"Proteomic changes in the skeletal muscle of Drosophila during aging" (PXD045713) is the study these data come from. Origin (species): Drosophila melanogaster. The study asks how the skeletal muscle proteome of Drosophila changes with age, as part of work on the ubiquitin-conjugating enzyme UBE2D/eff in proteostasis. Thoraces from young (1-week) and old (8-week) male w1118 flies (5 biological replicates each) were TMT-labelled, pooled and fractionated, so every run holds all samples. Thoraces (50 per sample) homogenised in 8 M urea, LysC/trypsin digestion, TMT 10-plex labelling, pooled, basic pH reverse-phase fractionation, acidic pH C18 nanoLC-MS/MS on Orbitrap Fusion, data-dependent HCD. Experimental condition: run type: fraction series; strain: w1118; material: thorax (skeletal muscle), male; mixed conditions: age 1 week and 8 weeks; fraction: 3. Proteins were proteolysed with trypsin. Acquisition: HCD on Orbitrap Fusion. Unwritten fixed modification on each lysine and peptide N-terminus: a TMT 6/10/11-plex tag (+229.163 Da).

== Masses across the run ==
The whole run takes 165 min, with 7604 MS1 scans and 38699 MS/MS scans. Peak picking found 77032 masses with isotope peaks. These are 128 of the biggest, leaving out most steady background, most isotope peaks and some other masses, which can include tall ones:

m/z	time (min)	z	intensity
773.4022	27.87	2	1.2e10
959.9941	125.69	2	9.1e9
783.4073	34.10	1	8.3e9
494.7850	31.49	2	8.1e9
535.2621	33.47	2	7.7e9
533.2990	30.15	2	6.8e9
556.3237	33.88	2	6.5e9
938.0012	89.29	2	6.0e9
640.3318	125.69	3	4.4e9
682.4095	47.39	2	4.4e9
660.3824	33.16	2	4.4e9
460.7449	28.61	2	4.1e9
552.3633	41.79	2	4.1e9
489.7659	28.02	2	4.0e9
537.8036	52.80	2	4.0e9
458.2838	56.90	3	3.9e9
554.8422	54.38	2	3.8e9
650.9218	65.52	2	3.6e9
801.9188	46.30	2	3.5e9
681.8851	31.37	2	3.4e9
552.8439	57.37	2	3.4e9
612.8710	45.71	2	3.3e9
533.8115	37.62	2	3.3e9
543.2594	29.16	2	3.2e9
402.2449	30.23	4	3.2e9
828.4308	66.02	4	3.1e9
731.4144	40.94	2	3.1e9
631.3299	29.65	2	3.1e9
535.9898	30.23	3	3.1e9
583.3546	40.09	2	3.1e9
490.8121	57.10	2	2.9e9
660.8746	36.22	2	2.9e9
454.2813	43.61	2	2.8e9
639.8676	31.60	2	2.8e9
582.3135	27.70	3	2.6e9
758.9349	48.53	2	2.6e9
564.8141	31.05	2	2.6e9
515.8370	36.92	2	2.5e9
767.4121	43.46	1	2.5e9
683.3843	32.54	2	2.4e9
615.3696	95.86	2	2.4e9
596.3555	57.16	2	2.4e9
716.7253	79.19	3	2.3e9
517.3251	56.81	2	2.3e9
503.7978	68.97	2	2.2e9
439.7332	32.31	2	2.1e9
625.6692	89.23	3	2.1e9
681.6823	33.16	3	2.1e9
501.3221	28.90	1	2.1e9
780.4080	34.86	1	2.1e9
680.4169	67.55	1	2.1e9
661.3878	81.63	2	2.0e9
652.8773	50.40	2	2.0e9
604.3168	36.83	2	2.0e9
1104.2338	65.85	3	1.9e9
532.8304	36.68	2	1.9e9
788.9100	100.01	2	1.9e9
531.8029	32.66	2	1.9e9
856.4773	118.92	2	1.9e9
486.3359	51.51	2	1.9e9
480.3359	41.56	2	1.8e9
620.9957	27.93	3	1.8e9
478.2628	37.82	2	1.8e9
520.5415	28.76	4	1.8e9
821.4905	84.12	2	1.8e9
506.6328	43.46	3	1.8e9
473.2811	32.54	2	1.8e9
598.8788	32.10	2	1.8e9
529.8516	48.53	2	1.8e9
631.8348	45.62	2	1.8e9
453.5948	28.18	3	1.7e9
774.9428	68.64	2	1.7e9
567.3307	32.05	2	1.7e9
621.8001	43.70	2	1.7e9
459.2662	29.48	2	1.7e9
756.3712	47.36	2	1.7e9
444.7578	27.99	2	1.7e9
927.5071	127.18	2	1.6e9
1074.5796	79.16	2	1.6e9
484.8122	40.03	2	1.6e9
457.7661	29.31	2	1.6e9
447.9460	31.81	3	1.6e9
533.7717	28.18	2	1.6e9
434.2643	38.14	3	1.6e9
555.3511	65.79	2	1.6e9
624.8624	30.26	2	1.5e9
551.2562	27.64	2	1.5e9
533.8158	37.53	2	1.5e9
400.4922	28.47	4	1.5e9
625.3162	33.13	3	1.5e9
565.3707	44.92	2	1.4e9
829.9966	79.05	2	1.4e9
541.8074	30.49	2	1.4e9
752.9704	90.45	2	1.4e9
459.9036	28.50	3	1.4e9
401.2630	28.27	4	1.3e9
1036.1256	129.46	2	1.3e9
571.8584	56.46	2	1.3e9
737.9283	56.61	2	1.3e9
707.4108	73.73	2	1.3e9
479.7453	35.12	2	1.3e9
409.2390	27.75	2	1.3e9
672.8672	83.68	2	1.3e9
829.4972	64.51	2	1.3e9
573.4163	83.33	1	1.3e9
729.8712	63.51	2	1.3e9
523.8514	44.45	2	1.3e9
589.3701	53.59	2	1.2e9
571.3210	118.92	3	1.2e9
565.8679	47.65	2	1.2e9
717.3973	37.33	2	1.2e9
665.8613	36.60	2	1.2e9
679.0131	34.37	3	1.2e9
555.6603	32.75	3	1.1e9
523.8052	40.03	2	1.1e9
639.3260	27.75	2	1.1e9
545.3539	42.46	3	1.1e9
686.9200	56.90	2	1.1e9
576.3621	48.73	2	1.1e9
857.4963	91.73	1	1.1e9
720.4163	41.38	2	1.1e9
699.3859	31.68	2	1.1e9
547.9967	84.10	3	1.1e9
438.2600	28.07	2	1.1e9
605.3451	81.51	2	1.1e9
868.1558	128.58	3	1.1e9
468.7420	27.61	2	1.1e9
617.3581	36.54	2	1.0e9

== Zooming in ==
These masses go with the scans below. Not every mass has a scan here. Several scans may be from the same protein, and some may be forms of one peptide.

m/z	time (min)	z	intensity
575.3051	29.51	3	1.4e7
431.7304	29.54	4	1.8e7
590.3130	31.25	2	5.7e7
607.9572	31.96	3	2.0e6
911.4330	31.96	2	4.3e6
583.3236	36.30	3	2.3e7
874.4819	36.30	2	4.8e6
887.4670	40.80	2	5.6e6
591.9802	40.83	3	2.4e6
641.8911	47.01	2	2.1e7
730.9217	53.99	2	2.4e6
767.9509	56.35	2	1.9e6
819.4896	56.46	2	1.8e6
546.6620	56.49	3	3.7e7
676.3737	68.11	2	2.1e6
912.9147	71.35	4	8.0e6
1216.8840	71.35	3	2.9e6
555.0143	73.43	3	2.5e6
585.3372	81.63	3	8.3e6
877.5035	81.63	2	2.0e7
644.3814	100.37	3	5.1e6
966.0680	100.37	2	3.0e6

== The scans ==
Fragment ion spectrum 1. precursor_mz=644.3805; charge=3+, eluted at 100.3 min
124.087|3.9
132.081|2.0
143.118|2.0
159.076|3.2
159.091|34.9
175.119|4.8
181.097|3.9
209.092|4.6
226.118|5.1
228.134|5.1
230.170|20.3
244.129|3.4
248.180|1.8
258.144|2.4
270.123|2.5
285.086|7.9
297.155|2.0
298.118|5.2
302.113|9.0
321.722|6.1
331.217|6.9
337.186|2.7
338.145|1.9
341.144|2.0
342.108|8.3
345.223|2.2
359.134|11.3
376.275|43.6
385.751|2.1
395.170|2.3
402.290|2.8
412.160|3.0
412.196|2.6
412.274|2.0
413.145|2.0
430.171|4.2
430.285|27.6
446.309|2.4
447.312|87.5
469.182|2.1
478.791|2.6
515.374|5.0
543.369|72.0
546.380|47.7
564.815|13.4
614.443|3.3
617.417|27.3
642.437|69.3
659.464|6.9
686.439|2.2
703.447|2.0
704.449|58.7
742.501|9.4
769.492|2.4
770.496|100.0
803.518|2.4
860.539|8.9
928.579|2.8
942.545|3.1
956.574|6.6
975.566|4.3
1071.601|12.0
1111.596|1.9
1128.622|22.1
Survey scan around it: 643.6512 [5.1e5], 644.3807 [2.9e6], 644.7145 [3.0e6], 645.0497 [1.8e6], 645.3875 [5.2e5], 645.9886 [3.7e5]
Peaks accounted for:
376.275 y1
447.312 y2
546.380 y3
617.417 y4
704.449 y5
803.518 y6
860.539 y7
975.566 y8
331.217 b1
430.285 b2
543.369 b3
642.437 b4
770.496 b5
956.574 b6
1071.601 b7
1128.622 b8
686.439 y5-18
412.274 b2-18
1111.596 b8-17
402.290 a2
515.374 a3
614.443 a4
742.501 a5
928.579 a6
159.076 int SA
226.118 int GVS-18
228.134 int VQ
244.129 int GVS
258.144 int VSA
302.113 int WD
359.134 int WDG
430.171 int QWD
159.091 imm. W
230.170 cleaved tag
First choice: TVIVQWDGVSAVAK (near certain, 99%)
Source protein: Regucalcin (smp-30, H8F4T3)

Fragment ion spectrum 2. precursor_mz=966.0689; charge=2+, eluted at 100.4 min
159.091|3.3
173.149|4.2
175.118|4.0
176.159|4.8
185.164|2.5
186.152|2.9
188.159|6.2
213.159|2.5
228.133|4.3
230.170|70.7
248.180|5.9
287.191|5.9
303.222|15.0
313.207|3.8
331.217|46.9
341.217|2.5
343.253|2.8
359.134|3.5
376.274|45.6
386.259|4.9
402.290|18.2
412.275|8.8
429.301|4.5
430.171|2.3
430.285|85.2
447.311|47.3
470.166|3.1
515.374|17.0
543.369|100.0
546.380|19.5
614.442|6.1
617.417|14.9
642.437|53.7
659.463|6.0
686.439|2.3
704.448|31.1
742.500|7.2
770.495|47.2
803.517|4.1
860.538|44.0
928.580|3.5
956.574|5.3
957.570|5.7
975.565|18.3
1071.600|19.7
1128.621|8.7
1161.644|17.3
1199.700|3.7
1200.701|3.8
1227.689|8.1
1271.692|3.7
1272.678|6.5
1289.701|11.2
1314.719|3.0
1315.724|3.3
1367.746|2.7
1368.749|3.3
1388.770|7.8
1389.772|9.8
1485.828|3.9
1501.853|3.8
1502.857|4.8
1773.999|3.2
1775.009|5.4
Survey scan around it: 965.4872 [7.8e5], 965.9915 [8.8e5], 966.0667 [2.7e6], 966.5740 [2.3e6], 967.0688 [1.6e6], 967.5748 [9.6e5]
The same neutral mass as scan 1, in a different charge state and at about the same time. Recurring here: that scan's y1, y2, y3, y4, y5, y6, y7 and y8.
Peaks accounted for:
376.274 y1
447.311 y2
546.380 y3
617.417 y4
704.448 y5
803.517 y6
860.538 y7
975.565 y8
1161.644 y9
1289.701 y10
1388.770 y11
1501.853 y12
331.217 b1
430.285 b2
543.369 b3
642.437 b4
770.495 b5
956.574 b6
1071.600 b7
1128.621 b8
1227.689 b9
1314.719 b10
429.301 y2-18
686.439 y5-18
1271.692 y10-18
1272.678 y10-17
412.275 b2-18
1367.746 b11-18
303.222 a1
402.290 a2
515.374 a3
614.442 a4
742.500 a5
928.580 a6
1199.700 a9
185.164 int VI-28
213.159 int VI
228.133 int VQ
341.217 int IVQ
359.134 int WDG
430.171 int QWD
159.091 imm. W
230.170 cleaved tag
957.570 b6 iso1
1200.701 a9 iso1
1315.724 b10 iso1
1368.749 b11-18 iso1
1389.772 y11 iso1
1502.857 y12 iso1
First choice: TVIVQWDGVSAVAK (near certain, 99%)
Source protein: Regucalcin (smp-30, H8F4T3)

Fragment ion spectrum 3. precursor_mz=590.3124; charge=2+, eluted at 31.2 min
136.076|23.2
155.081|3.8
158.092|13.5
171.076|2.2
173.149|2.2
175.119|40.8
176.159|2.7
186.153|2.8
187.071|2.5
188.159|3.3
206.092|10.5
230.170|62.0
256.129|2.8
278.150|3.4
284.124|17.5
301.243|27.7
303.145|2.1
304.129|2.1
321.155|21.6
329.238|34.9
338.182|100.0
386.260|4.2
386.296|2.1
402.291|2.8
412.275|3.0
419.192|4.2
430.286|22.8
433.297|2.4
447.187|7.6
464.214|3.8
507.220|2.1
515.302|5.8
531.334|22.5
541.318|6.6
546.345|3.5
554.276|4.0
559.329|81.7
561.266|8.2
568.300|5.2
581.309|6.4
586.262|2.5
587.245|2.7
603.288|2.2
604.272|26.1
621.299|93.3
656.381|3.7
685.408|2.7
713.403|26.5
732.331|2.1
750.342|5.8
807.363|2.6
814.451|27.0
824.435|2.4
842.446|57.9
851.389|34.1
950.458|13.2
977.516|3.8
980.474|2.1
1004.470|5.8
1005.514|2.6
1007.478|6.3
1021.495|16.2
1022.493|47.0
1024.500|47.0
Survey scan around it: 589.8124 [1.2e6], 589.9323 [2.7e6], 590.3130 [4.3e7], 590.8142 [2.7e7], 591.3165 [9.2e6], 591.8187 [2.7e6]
Peaks accounted for:
175.119 y1
338.182 y2
621.299 y5
750.342 y6
851.389 y7
329.238 b1
430.286 b2
559.329 b3
656.381 b4
713.403 b5
842.446 b6
1005.514 b7
158.092 y1-17
321.155 y2-17
507.220 y4-17
603.288 y5-18
604.272 y5-17
732.331 y6-18
412.275 b2-18
541.318 b3-18
824.435 b6-18
301.243 a1
402.291 a2
531.334 a3
685.408 a5
814.451 a6
977.516 a7
581.309 precursor-18^2+
155.081 int PG
187.071 int GE
284.124 int EPG
447.187 int PGEY
136.076 imm. Y
230.170 cleaved tag
First choice: VTEPGEYR (near certain, 99%)
Source protein: Filamin-A (cher, Q9VEN1)

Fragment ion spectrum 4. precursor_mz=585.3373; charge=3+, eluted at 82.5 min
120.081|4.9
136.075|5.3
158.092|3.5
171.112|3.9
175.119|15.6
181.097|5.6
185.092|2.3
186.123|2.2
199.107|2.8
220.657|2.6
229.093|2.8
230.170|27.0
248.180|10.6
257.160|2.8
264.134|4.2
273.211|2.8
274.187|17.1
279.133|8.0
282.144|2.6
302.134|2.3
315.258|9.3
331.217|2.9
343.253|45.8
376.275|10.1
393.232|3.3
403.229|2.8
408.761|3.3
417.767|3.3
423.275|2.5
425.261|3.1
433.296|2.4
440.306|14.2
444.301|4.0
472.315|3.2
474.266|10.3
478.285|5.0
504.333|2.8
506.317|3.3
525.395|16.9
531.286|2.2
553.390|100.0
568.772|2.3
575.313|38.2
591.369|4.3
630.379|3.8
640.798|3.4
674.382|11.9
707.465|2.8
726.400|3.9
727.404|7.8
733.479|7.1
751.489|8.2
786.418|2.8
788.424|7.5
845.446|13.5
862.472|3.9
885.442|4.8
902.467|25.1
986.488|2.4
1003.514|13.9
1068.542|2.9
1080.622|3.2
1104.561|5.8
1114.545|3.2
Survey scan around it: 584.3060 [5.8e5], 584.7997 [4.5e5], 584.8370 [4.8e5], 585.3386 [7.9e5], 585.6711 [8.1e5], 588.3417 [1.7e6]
Peaks accounted for:
175.119 y1
274.187 y2
403.229 y3
474.266 y4
575.313 y5
674.382 y6
788.424 y7
845.446 y8
902.467 y9
1003.514 y10
1104.561 y11
343.253 b1
440.306 b2
553.390 b3
751.489 b5
1080.622 b9
158.092 y1-17
257.160 y2-17
885.442 y9-17
986.488 y10-17
733.479 b5-18
315.258 a1
525.395 a3
171.112 int PT-28
181.097 int PT-18
199.107 int PT
229.093 int GGN
302.134 int TAE
230.170 cleaved tag
First choice: LPLPTTGGNVTAEVR (near certain, 99%)
Source protein: Filamin-A (cher, Q9VEN1)

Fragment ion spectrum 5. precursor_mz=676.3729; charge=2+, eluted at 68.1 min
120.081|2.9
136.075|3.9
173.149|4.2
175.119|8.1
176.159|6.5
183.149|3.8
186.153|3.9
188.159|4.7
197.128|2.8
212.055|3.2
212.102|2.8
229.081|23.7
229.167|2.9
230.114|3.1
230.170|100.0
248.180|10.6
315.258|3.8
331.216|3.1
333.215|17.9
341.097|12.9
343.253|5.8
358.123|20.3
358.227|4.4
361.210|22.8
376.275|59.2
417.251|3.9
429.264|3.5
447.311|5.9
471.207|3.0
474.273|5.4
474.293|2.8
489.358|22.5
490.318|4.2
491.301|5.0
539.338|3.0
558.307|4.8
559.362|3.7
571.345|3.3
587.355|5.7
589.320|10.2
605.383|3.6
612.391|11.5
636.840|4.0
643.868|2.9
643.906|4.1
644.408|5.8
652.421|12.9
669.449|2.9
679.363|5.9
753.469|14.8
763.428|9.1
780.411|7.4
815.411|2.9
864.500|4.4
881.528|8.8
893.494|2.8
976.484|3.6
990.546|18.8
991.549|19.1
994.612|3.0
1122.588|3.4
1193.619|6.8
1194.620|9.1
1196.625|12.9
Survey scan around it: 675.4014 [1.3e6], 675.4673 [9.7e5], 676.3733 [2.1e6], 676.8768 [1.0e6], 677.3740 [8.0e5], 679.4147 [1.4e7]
Peaks accounted for:
376.275 y1
490.318 y2
763.428 y4
361.210 b1
474.293 b2
589.320 b3
333.215 a1
230.170 cleaved tag
First choice: MLDSWNK (likely, 70%); else something else (long shot, 30%)
Source protein: Cullin-5 (Cul5, Q9VAQ0), if the peptide is right

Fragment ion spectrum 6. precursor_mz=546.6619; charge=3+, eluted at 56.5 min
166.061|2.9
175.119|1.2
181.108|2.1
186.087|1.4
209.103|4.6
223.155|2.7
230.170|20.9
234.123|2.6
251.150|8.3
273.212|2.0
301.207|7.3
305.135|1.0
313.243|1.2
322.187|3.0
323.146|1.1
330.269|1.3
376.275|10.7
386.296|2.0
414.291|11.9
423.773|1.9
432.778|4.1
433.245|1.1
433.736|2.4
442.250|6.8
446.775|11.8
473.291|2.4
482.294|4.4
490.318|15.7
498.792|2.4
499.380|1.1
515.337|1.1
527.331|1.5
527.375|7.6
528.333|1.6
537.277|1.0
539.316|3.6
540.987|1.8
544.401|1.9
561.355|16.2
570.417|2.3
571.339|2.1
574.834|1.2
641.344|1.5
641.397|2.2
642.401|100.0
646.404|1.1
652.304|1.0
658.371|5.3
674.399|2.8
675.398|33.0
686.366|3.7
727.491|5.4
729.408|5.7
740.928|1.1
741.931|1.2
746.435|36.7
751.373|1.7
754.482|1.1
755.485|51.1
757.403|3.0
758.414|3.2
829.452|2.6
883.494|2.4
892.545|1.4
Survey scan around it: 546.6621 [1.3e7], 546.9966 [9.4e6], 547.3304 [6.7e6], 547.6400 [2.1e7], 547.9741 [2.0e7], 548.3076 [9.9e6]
Peaks accounted for:
376.275 y1
490.318 y2
561.355 y3
675.398 y4
746.435 y5
883.494 y6
442.250 y6^2+
498.792 y7^2+
301.207 b1
414.291 b2
527.375 b3
642.401 b4
755.485 b5
892.545 b6
446.775 b6^2+
482.294 b7^2+
539.316 b8^2+
574.834 b9^2+
473.291 y2-17
658.371 y4-17
729.408 y5-17
433.736 y6-17^2+
273.212 a1
386.296 a2
499.380 a3
727.491 a5
540.987 precursor-17^3+
181.108 int HA-28
186.087 int AN
209.103 int HA
223.155 int LH-28
251.150 int LH
322.187 int LHA
323.146 int HAN
230.170 cleaved tag
First choice: ALIDLHANANK (near certain, 99%)
Source protein: Ran GTPase-activating protein (RanGAP, Q9VIW3)

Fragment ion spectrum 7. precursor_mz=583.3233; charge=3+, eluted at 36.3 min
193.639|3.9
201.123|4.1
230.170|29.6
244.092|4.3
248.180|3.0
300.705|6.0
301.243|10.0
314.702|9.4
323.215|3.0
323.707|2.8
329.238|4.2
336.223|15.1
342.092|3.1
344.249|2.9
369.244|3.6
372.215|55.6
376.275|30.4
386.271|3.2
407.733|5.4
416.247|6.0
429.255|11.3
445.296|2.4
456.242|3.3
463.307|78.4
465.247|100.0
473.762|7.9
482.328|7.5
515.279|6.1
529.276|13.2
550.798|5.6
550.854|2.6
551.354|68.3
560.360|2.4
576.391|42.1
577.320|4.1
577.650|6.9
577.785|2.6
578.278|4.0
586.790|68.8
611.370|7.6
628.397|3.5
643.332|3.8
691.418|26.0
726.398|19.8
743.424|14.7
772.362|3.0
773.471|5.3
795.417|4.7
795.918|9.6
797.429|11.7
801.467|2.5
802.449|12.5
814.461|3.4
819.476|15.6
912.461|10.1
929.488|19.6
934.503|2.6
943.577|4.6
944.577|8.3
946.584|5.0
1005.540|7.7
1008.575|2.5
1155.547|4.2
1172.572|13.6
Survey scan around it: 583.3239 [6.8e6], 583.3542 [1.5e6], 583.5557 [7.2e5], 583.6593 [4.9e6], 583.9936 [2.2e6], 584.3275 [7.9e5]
Peaks accounted for:
376.275 y1
463.307 y2
576.391 y3
691.418 y4
819.476 y5
934.503 y6
1005.540 y7
386.271 b1
193.639 b1^2+
628.397 b3
314.702 b3^2+
743.424 b4
372.215 b4^2+
814.461 b5
407.733 b5^2+
929.488 b6
465.247 b6^2+
529.276 b7^2+
1172.572 b8
586.790 b8^2+
643.332 b9^2+
445.296 y2-18
801.467 y5-18
802.449 y5-17
482.328 b2-17
611.370 b3-17
726.398 b4-17
797.429 b5-17
912.461 b6-17
456.242 b6-18^2+
1155.547 b8-17
577.785 b8-18^2+
578.278 b8-17^2+
577.320 precursor-18^3+
577.650 precursor-17^3+
201.123 int LS
244.092 int DQ
230.170 cleaved tag
First choice: RLEDADQDLSK (near certain, 99%)
Source protein: RE37092p (koko-RF, C6TP30)

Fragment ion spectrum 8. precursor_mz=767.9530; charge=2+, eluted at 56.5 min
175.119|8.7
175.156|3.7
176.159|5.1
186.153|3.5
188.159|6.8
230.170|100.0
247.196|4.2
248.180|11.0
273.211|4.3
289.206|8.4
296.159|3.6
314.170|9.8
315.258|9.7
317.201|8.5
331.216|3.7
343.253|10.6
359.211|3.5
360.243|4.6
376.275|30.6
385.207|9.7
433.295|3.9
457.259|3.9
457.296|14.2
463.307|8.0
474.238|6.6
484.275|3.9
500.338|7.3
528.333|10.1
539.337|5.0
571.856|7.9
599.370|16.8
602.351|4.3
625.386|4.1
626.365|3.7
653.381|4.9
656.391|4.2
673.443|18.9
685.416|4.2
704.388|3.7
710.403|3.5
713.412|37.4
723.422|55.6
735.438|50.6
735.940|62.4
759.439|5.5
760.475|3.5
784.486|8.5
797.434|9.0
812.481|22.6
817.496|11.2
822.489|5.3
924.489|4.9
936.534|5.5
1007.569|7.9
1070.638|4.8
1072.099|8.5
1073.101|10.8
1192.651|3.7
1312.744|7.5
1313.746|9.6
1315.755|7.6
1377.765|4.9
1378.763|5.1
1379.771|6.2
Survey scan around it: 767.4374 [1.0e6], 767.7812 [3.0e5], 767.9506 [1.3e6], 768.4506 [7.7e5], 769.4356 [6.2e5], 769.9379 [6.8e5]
Peaks accounted for:
376.275 y1
539.337 y2
626.365 y3
723.422 y4
822.489 y5
936.534 y6
1007.569 y7
1192.651 y9
343.253 b1
457.296 b2
528.333 b3
599.370 b4
713.412 b5
812.481 b6
315.258 a1
500.338 a3
685.416 a5
784.486 a6
759.439 precursor-17^2+
230.170 cleaved tag
First choice: LNAANVPSYK (near certain, 99%)
Source protein: Zinc finger CCHC domain-containing protein 8 homolog (CG4622, Q2PE14)

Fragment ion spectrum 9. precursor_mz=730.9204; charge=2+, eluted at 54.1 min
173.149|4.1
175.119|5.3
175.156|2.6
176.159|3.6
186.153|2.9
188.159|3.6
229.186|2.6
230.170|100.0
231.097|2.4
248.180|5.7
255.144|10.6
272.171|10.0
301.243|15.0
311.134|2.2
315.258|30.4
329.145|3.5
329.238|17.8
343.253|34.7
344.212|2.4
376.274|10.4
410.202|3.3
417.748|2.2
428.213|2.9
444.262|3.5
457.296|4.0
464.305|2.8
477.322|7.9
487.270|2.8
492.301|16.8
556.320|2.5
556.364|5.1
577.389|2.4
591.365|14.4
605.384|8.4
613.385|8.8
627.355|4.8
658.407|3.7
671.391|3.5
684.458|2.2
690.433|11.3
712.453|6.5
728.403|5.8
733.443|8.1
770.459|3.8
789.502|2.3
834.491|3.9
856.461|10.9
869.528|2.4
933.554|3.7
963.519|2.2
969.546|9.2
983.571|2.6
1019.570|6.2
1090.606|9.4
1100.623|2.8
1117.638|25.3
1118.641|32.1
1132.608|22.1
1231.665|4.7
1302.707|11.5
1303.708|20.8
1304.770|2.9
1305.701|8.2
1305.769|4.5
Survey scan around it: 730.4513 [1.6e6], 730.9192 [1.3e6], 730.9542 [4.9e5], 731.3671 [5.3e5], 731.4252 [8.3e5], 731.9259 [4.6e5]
Peaks accounted for:
175.119 y1
272.171 y2
556.320 y6
627.355 y7
728.403 y8
856.461 y9
969.546 y10
1132.608 y11
329.238 b1
492.301 b2
605.384 b3
733.443 b4
834.491 b5
1019.570 b8
1090.606 b9
255.144 y2-17
301.243 a1
464.305 a2
577.389 a3
230.170 cleaved tag
First choice: VYIQTAGGAVPR (near certain, 99%)
Source protein: Putative ATP-dependent RNA helicase DHX57 (Dmel\CG1582, Q9VZ55)

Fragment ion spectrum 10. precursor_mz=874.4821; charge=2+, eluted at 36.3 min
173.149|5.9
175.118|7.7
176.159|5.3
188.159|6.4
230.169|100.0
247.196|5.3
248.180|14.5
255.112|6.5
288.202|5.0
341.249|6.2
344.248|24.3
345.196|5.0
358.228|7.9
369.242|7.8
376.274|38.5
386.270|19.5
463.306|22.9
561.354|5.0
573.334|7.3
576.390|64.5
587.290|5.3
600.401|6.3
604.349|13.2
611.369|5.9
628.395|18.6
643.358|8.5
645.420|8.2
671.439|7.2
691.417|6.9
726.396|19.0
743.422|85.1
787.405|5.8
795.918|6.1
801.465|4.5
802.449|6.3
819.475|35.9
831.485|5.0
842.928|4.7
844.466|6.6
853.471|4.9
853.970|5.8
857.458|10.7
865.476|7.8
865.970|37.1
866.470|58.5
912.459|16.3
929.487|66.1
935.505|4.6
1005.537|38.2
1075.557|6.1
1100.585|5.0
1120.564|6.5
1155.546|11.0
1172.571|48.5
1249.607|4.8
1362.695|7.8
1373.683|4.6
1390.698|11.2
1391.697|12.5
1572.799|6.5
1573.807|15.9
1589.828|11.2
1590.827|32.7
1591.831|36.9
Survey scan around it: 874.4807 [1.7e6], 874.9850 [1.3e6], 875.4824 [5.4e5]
Same neutral mass as scan 7, in a different charge state and at about the same time. Recurring here: that scan's b6, b8, y1, y2, y3, y4, y5 and y7.
Peaks accounted for:
376.274 y1
463.306 y2
576.390 y3
691.417 y4
819.475 y5
1005.537 y7
1120.564 y8
1249.607 y9
1362.695 y10
386.270 b1
628.395 b3
743.422 b4
929.487 b6
1172.571 b8
801.465 y5-18
802.449 y5-17
611.369 b3-17
726.396 b4-17
912.459 b6-17
1155.546 b8-17
600.401 a3
865.476 precursor-18^2+
865.970 precursor-17^2+
230.169 cleaved tag
866.470 precursor-17^2+ iso1
First choice: RLEDADQDLSK (near certain, 99%)
Source protein: RE37092p (koko-RF, C6TP30)

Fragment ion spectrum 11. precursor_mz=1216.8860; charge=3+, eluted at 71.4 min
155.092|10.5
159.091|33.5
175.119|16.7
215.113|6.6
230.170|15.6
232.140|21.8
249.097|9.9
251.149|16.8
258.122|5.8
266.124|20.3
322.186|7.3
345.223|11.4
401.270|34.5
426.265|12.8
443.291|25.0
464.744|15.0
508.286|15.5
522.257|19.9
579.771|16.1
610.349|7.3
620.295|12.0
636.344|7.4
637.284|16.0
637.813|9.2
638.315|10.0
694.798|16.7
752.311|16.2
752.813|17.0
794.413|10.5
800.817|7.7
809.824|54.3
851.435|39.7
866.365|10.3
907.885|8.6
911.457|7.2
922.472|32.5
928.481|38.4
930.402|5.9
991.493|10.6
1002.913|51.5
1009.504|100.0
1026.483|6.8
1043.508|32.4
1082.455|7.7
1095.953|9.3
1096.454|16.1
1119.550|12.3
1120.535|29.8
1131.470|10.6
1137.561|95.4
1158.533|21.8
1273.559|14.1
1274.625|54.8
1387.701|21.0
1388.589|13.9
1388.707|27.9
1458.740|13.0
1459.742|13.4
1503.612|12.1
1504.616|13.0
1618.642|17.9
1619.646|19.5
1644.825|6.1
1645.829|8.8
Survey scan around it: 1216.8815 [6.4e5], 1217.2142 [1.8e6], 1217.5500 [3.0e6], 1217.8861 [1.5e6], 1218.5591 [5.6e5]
Peaks accounted for:
175.119 y1
232.140 y2
345.223 y3
508.286 y4
636.344 y5
794.413 y7
851.435 y8
922.472 y9
1009.504 y10
1137.561 y11
1274.625 y12
637.813 y12^2+
1387.701 y13
1458.740 y14
1644.825 y15
443.291 b2
928.481 b6
464.744 b6^2+
1043.508 b7
522.257 b7^2+
1158.533 b8
579.771 b8^2+
1273.559 b9
637.284 b9^2+
1388.589 b10
694.798 b10^2+
1503.612 b11
752.311 b11^2+
1618.642 b12
809.824 b12^2+
866.365 b13^2+
1002.913 b16^2+
1095.953 b17^2+
1131.470 b18^2+
215.113 y2-17
991.493 y10-18
1119.550 y11-18
1120.535 y11-17
426.265 b2-17
610.349 b4-17
911.457 b6-17
1026.483 b7-17
800.817 b12-18^2+
907.885 b14-18^2+
251.149 int LH
258.122 int WA
266.124 int HQ
322.186 int ALH
159.091 imm. W
230.170 cleaved tag
638.315 y12^2+ iso1
752.813 b11^2+ iso1
1096.454 b17^2+ iso1
1388.707 y13 iso1
1459.742 y14 iso1
1504.616 b11 iso1
1619.646 b12 iso1
1645.829 y15 iso1
First choice: GRPSWDDDDDDDLTGDWALHQSAGGTQYIGR (near certain, 99%)
Source protein: RH32613p (CG15067-RA, C1C5B4)

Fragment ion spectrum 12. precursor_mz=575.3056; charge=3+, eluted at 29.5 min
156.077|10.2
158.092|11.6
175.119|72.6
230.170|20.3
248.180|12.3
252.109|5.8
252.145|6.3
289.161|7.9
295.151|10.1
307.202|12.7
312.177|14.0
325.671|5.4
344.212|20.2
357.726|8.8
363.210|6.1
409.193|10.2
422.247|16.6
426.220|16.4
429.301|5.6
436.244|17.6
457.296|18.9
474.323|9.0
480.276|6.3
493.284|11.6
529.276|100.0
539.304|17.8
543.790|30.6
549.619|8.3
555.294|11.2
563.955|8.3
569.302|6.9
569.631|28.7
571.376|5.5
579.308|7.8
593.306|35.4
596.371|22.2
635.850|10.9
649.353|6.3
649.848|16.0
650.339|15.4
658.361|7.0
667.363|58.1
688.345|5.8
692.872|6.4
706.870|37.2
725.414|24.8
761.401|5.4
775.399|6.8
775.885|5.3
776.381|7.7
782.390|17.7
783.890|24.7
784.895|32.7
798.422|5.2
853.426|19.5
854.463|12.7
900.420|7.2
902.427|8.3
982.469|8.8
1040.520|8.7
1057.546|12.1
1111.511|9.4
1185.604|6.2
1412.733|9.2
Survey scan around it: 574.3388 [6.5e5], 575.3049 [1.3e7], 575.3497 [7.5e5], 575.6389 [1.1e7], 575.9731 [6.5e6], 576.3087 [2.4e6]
Peaks accounted for:
175.119 y1
312.177 y2
426.220 y3
539.304 y4
667.363 y5
782.390 y6
853.426 y7
982.469 y8
1111.511 y9
344.212 b1
457.296 b2
307.202 b3^2+
436.244 b5^2+
1057.546 b7
529.276 b7^2+
1185.604 b8
593.306 b8^2+
649.848 b9^2+
1412.733 b10
706.870 b10^2+
775.399 b11^2+
158.092 y1-17
295.151 y2-17
409.193 y3-17
650.339 y5-17
325.671 y5-17^2+
596.371 b3-17
725.414 b4-17
363.210 b4-17^2+
854.463 b5-17
1040.520 b7-17
429.301 a2
569.302 precursor-18^3+
569.631 precursor-17^3+
252.109 int NH
230.170 cleaved tag
First choice: NLREEADQLNHR (near certain, 99%)
Source protein: Laminin subunit gamma-1 (LanB2, P15215)

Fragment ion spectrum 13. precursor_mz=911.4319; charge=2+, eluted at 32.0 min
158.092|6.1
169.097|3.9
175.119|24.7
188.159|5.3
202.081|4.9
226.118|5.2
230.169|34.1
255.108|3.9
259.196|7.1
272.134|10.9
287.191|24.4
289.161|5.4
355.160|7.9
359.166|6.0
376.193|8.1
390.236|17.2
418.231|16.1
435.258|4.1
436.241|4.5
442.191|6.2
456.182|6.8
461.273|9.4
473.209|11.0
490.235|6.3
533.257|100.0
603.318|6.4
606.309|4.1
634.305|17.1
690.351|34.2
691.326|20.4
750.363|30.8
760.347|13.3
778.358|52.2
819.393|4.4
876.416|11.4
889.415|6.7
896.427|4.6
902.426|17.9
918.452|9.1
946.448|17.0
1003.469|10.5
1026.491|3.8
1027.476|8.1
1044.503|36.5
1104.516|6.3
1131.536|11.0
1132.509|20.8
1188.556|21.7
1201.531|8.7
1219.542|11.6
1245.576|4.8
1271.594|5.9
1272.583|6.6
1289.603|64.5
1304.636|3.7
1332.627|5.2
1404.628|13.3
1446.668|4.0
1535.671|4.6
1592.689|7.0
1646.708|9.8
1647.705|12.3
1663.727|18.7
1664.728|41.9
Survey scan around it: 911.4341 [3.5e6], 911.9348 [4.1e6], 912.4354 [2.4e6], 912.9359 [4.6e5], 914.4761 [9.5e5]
Peaks accounted for:
175.119 y1
289.161 y2
376.193 y3
490.235 y4
603.318 y5
690.351 y6
819.393 y7
876.416 y8
1044.503 y10
1131.536 y11
1188.556 y12
1289.603 y13
1404.628 y14
1535.671 y15
287.191 b1
418.231 b2
533.257 b3
634.305 b4
691.326 b5
778.358 b6
946.448 b8
1003.469 b9
1132.509 b10
1219.542 b11
1332.627 b12
1446.668 b13
158.092 y1-17
272.134 y2-17
359.166 y3-17
473.209 y4-17
1026.491 y10-18
1027.476 y10-17
1271.594 y13-18
1272.583 y13-17
760.347 b6-18
1201.531 b11-18
259.196 a1
390.236 a2
606.309 a4
750.363 a6
918.452 a8
1104.516 a10
1304.636 a12
902.426 precursor-18^2+
169.097 int PA
202.081 int NS
226.118 int PAG
355.160 int PAGE
442.191 int PAGES
230.169 cleaved tag
First choice: GMDTGSPAGESLNSNR (near certain, 99%)
Source protein: Deubiquitinating apoptotic inhibitor, isoform A (DUBAI, Q7JQI1)

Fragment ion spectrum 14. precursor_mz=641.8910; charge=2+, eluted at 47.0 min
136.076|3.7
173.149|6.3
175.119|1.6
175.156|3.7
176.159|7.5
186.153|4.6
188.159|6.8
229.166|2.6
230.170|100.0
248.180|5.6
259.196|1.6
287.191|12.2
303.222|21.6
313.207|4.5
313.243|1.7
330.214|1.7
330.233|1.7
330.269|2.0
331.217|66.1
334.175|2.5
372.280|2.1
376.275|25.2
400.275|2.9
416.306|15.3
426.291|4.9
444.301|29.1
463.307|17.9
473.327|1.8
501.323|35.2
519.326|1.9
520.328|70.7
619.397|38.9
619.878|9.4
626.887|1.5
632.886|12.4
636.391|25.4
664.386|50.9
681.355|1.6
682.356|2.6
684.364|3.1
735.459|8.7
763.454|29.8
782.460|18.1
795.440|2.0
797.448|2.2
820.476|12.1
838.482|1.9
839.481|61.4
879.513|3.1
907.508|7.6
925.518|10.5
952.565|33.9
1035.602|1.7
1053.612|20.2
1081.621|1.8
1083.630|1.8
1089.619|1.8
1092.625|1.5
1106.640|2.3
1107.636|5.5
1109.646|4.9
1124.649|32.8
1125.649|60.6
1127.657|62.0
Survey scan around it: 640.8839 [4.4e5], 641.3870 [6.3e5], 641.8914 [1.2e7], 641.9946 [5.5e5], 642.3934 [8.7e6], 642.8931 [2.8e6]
Peaks accounted for:
376.275 y1
463.307 y2
520.328 y3
619.397 y4
782.460 y5
839.481 y6
952.565 y7
331.217 b1
444.301 b2
501.323 b3
664.386 b4
763.454 b5
820.476 b6
907.508 b7
426.291 b2-18
303.222 a1
416.306 a2
473.327 a3
636.391 a4
735.459 a5
879.513 a7
632.886 precursor-18^2+
334.175 int IGY
136.076 imm. Y
230.170 cleaved tag
First choice: TIGYVGSK (near certain, 99%)
Source protein: Sialin (VGlut2, Q7K2N3)

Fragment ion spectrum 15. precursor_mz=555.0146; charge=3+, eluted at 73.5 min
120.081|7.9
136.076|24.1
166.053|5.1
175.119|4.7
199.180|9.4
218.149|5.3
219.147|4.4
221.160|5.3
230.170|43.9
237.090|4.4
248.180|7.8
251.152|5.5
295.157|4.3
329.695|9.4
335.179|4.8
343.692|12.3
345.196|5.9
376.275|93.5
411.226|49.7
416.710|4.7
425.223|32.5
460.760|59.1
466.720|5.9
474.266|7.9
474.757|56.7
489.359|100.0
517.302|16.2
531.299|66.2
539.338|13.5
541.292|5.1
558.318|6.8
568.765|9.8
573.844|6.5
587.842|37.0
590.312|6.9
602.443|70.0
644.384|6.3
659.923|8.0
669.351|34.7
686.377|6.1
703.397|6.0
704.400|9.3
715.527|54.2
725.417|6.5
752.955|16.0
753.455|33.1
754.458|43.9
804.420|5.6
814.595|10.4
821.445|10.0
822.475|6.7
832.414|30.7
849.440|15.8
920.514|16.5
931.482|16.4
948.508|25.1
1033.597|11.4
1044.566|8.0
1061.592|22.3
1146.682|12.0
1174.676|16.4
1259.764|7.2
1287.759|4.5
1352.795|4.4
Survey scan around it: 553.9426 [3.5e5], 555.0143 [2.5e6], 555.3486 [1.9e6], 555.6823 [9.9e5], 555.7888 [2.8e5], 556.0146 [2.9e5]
Peaks accounted for:
376.275 y1
489.359 y2
602.443 y3
715.527 y4
814.595 y5
659.923 y9^2+
345.196 b1
251.152 b2^2+
558.318 b3
686.377 b4
343.692 b4^2+
849.440 b5
425.223 b5^2+
948.508 b6
474.757 b6^2+
1061.592 b7
531.299 b7^2+
1174.676 b8
587.842 b8^2+
1287.759 b9
644.384 b9^2+
541.292 b3-17
669.351 b4-17
335.179 b4-17^2+
832.414 b5-17
416.710 b5-17^2+
931.482 b6-17
1044.566 b7-17
821.445 a5
920.514 a6
1033.597 a7
1146.682 a8
1259.764 a9
136.076 imm. Y
230.170 cleaved tag
First choice: DRGQYVLLIK (near certain, 99%)
Source protein: Filamin-A (cher, Q9VEN1)

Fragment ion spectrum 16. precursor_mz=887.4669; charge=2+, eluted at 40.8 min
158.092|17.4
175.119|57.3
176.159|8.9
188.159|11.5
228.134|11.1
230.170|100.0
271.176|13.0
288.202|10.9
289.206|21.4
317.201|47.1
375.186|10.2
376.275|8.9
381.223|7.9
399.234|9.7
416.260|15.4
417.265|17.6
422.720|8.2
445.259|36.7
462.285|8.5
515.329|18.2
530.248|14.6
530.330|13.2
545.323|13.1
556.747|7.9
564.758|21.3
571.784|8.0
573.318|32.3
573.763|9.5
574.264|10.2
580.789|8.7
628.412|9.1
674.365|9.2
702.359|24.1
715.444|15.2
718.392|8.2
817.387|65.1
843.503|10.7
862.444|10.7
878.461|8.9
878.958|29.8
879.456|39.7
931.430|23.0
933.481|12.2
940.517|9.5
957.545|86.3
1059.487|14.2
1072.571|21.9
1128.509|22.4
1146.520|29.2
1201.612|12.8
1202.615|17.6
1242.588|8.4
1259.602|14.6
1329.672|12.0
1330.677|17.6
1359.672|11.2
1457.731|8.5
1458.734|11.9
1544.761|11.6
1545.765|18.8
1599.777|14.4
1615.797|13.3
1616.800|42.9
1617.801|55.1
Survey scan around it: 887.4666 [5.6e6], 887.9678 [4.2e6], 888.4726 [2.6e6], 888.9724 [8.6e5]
Peaks accounted for:
175.119 y1
288.202 y2
416.260 y3
515.329 y4
628.412 y5
715.444 y6
843.503 y7
957.545 y8
1072.571 y9
1201.612 y10
1329.672 y11
1457.731 y12
317.201 b1
445.259 b2
573.318 b3
702.359 b4
817.387 b5
931.430 b6
1059.487 b7
1146.520 b8
1259.602 b9
158.092 y1-17
271.176 y2-17
399.234 y3-17
940.517 y8-17
1128.509 b8-18
1242.588 b9-17
289.206 a1
417.265 a2
545.323 a3
674.365 a4
878.461 precursor-18^2+
878.958 precursor-17^2+
228.134 int VQ
230.170 cleaved tag
879.456 precursor-17^2+ iso1
1202.615 y10 iso1
1330.677 y11 iso1
1458.734 y12 iso1
First choice: SQQEDNQSIVQLR (near certain, 99%)
Source protein: Cullin-5 (Cul5, Q9VAQ0)

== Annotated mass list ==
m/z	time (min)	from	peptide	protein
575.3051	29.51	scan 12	NLREEADQLNHR	LanB2
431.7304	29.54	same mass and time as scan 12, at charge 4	NLREEADQLNHR	LanB2
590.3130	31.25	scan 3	VTEPGEYR	cher
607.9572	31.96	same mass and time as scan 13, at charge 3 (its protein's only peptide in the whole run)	GMDTGSPAGESLNSNR	DUBAI (rests on one peptide)
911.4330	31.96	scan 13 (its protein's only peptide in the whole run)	GMDTGSPAGESLNSNR	DUBAI (rests on one peptide)
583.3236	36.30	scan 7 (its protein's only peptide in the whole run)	RLEDADQDLSK	koko-RF (rests on one peptide)
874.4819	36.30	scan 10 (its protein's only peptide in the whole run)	RLEDADQDLSK	koko-RF (rests on one peptide)
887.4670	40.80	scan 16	SQQEDNQSIVQLR	Cul5
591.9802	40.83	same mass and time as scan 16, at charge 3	SQQEDNQSIVQLR	Cul5
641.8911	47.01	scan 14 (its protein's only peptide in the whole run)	TIGYVGSK	VGlut2 (rests on one peptide)
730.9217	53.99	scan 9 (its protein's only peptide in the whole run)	VYIQTAGGAVPR	Putative ATP-dependent RNA helicase DHX57 (Q9VZ55) (rests on one peptide)
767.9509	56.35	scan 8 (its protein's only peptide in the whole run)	LNAANVPSYK	CG4622 (rests on one peptide)
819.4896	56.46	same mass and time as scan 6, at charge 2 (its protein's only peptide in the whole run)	ALIDLHANANK	RanGAP (rests on one peptide)
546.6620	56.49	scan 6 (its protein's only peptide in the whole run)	ALIDLHANANK	RanGAP (rests on one peptide)
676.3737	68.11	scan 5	MLDSWNK (uncertain)	Cul5, if the peptide is right
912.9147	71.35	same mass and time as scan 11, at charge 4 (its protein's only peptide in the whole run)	GRPSWDDDDDDDLTGDWALHQSAGGTQYIGR	RH32613p (C1C5B4) (rests on one peptide)
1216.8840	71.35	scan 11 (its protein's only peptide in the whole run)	GRPSWDDDDDDDLTGDWALHQSAGGTQYIGR	RH32613p (C1C5B4) (rests on one peptide)
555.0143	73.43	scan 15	DRGQYVLLIK	cher
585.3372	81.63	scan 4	LPLPTTGGNVTAEVR	cher
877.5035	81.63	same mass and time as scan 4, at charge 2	LPLPTTGGNVTAEVR	cher
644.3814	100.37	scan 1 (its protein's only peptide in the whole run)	TVIVQWDGVSAVAK	smp-30 (rests on one peptide)
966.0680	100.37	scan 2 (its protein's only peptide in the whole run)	TVIVQWDGVSAVAK	smp-30 (rests on one peptide)

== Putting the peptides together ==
- Scans 3, 4 and 15: 3 peptides of Filamin-A (cher, Q9VEN1). These scans cover residues 1358-1372, 1865-1872 and 2186-2195 of its 2210 residues.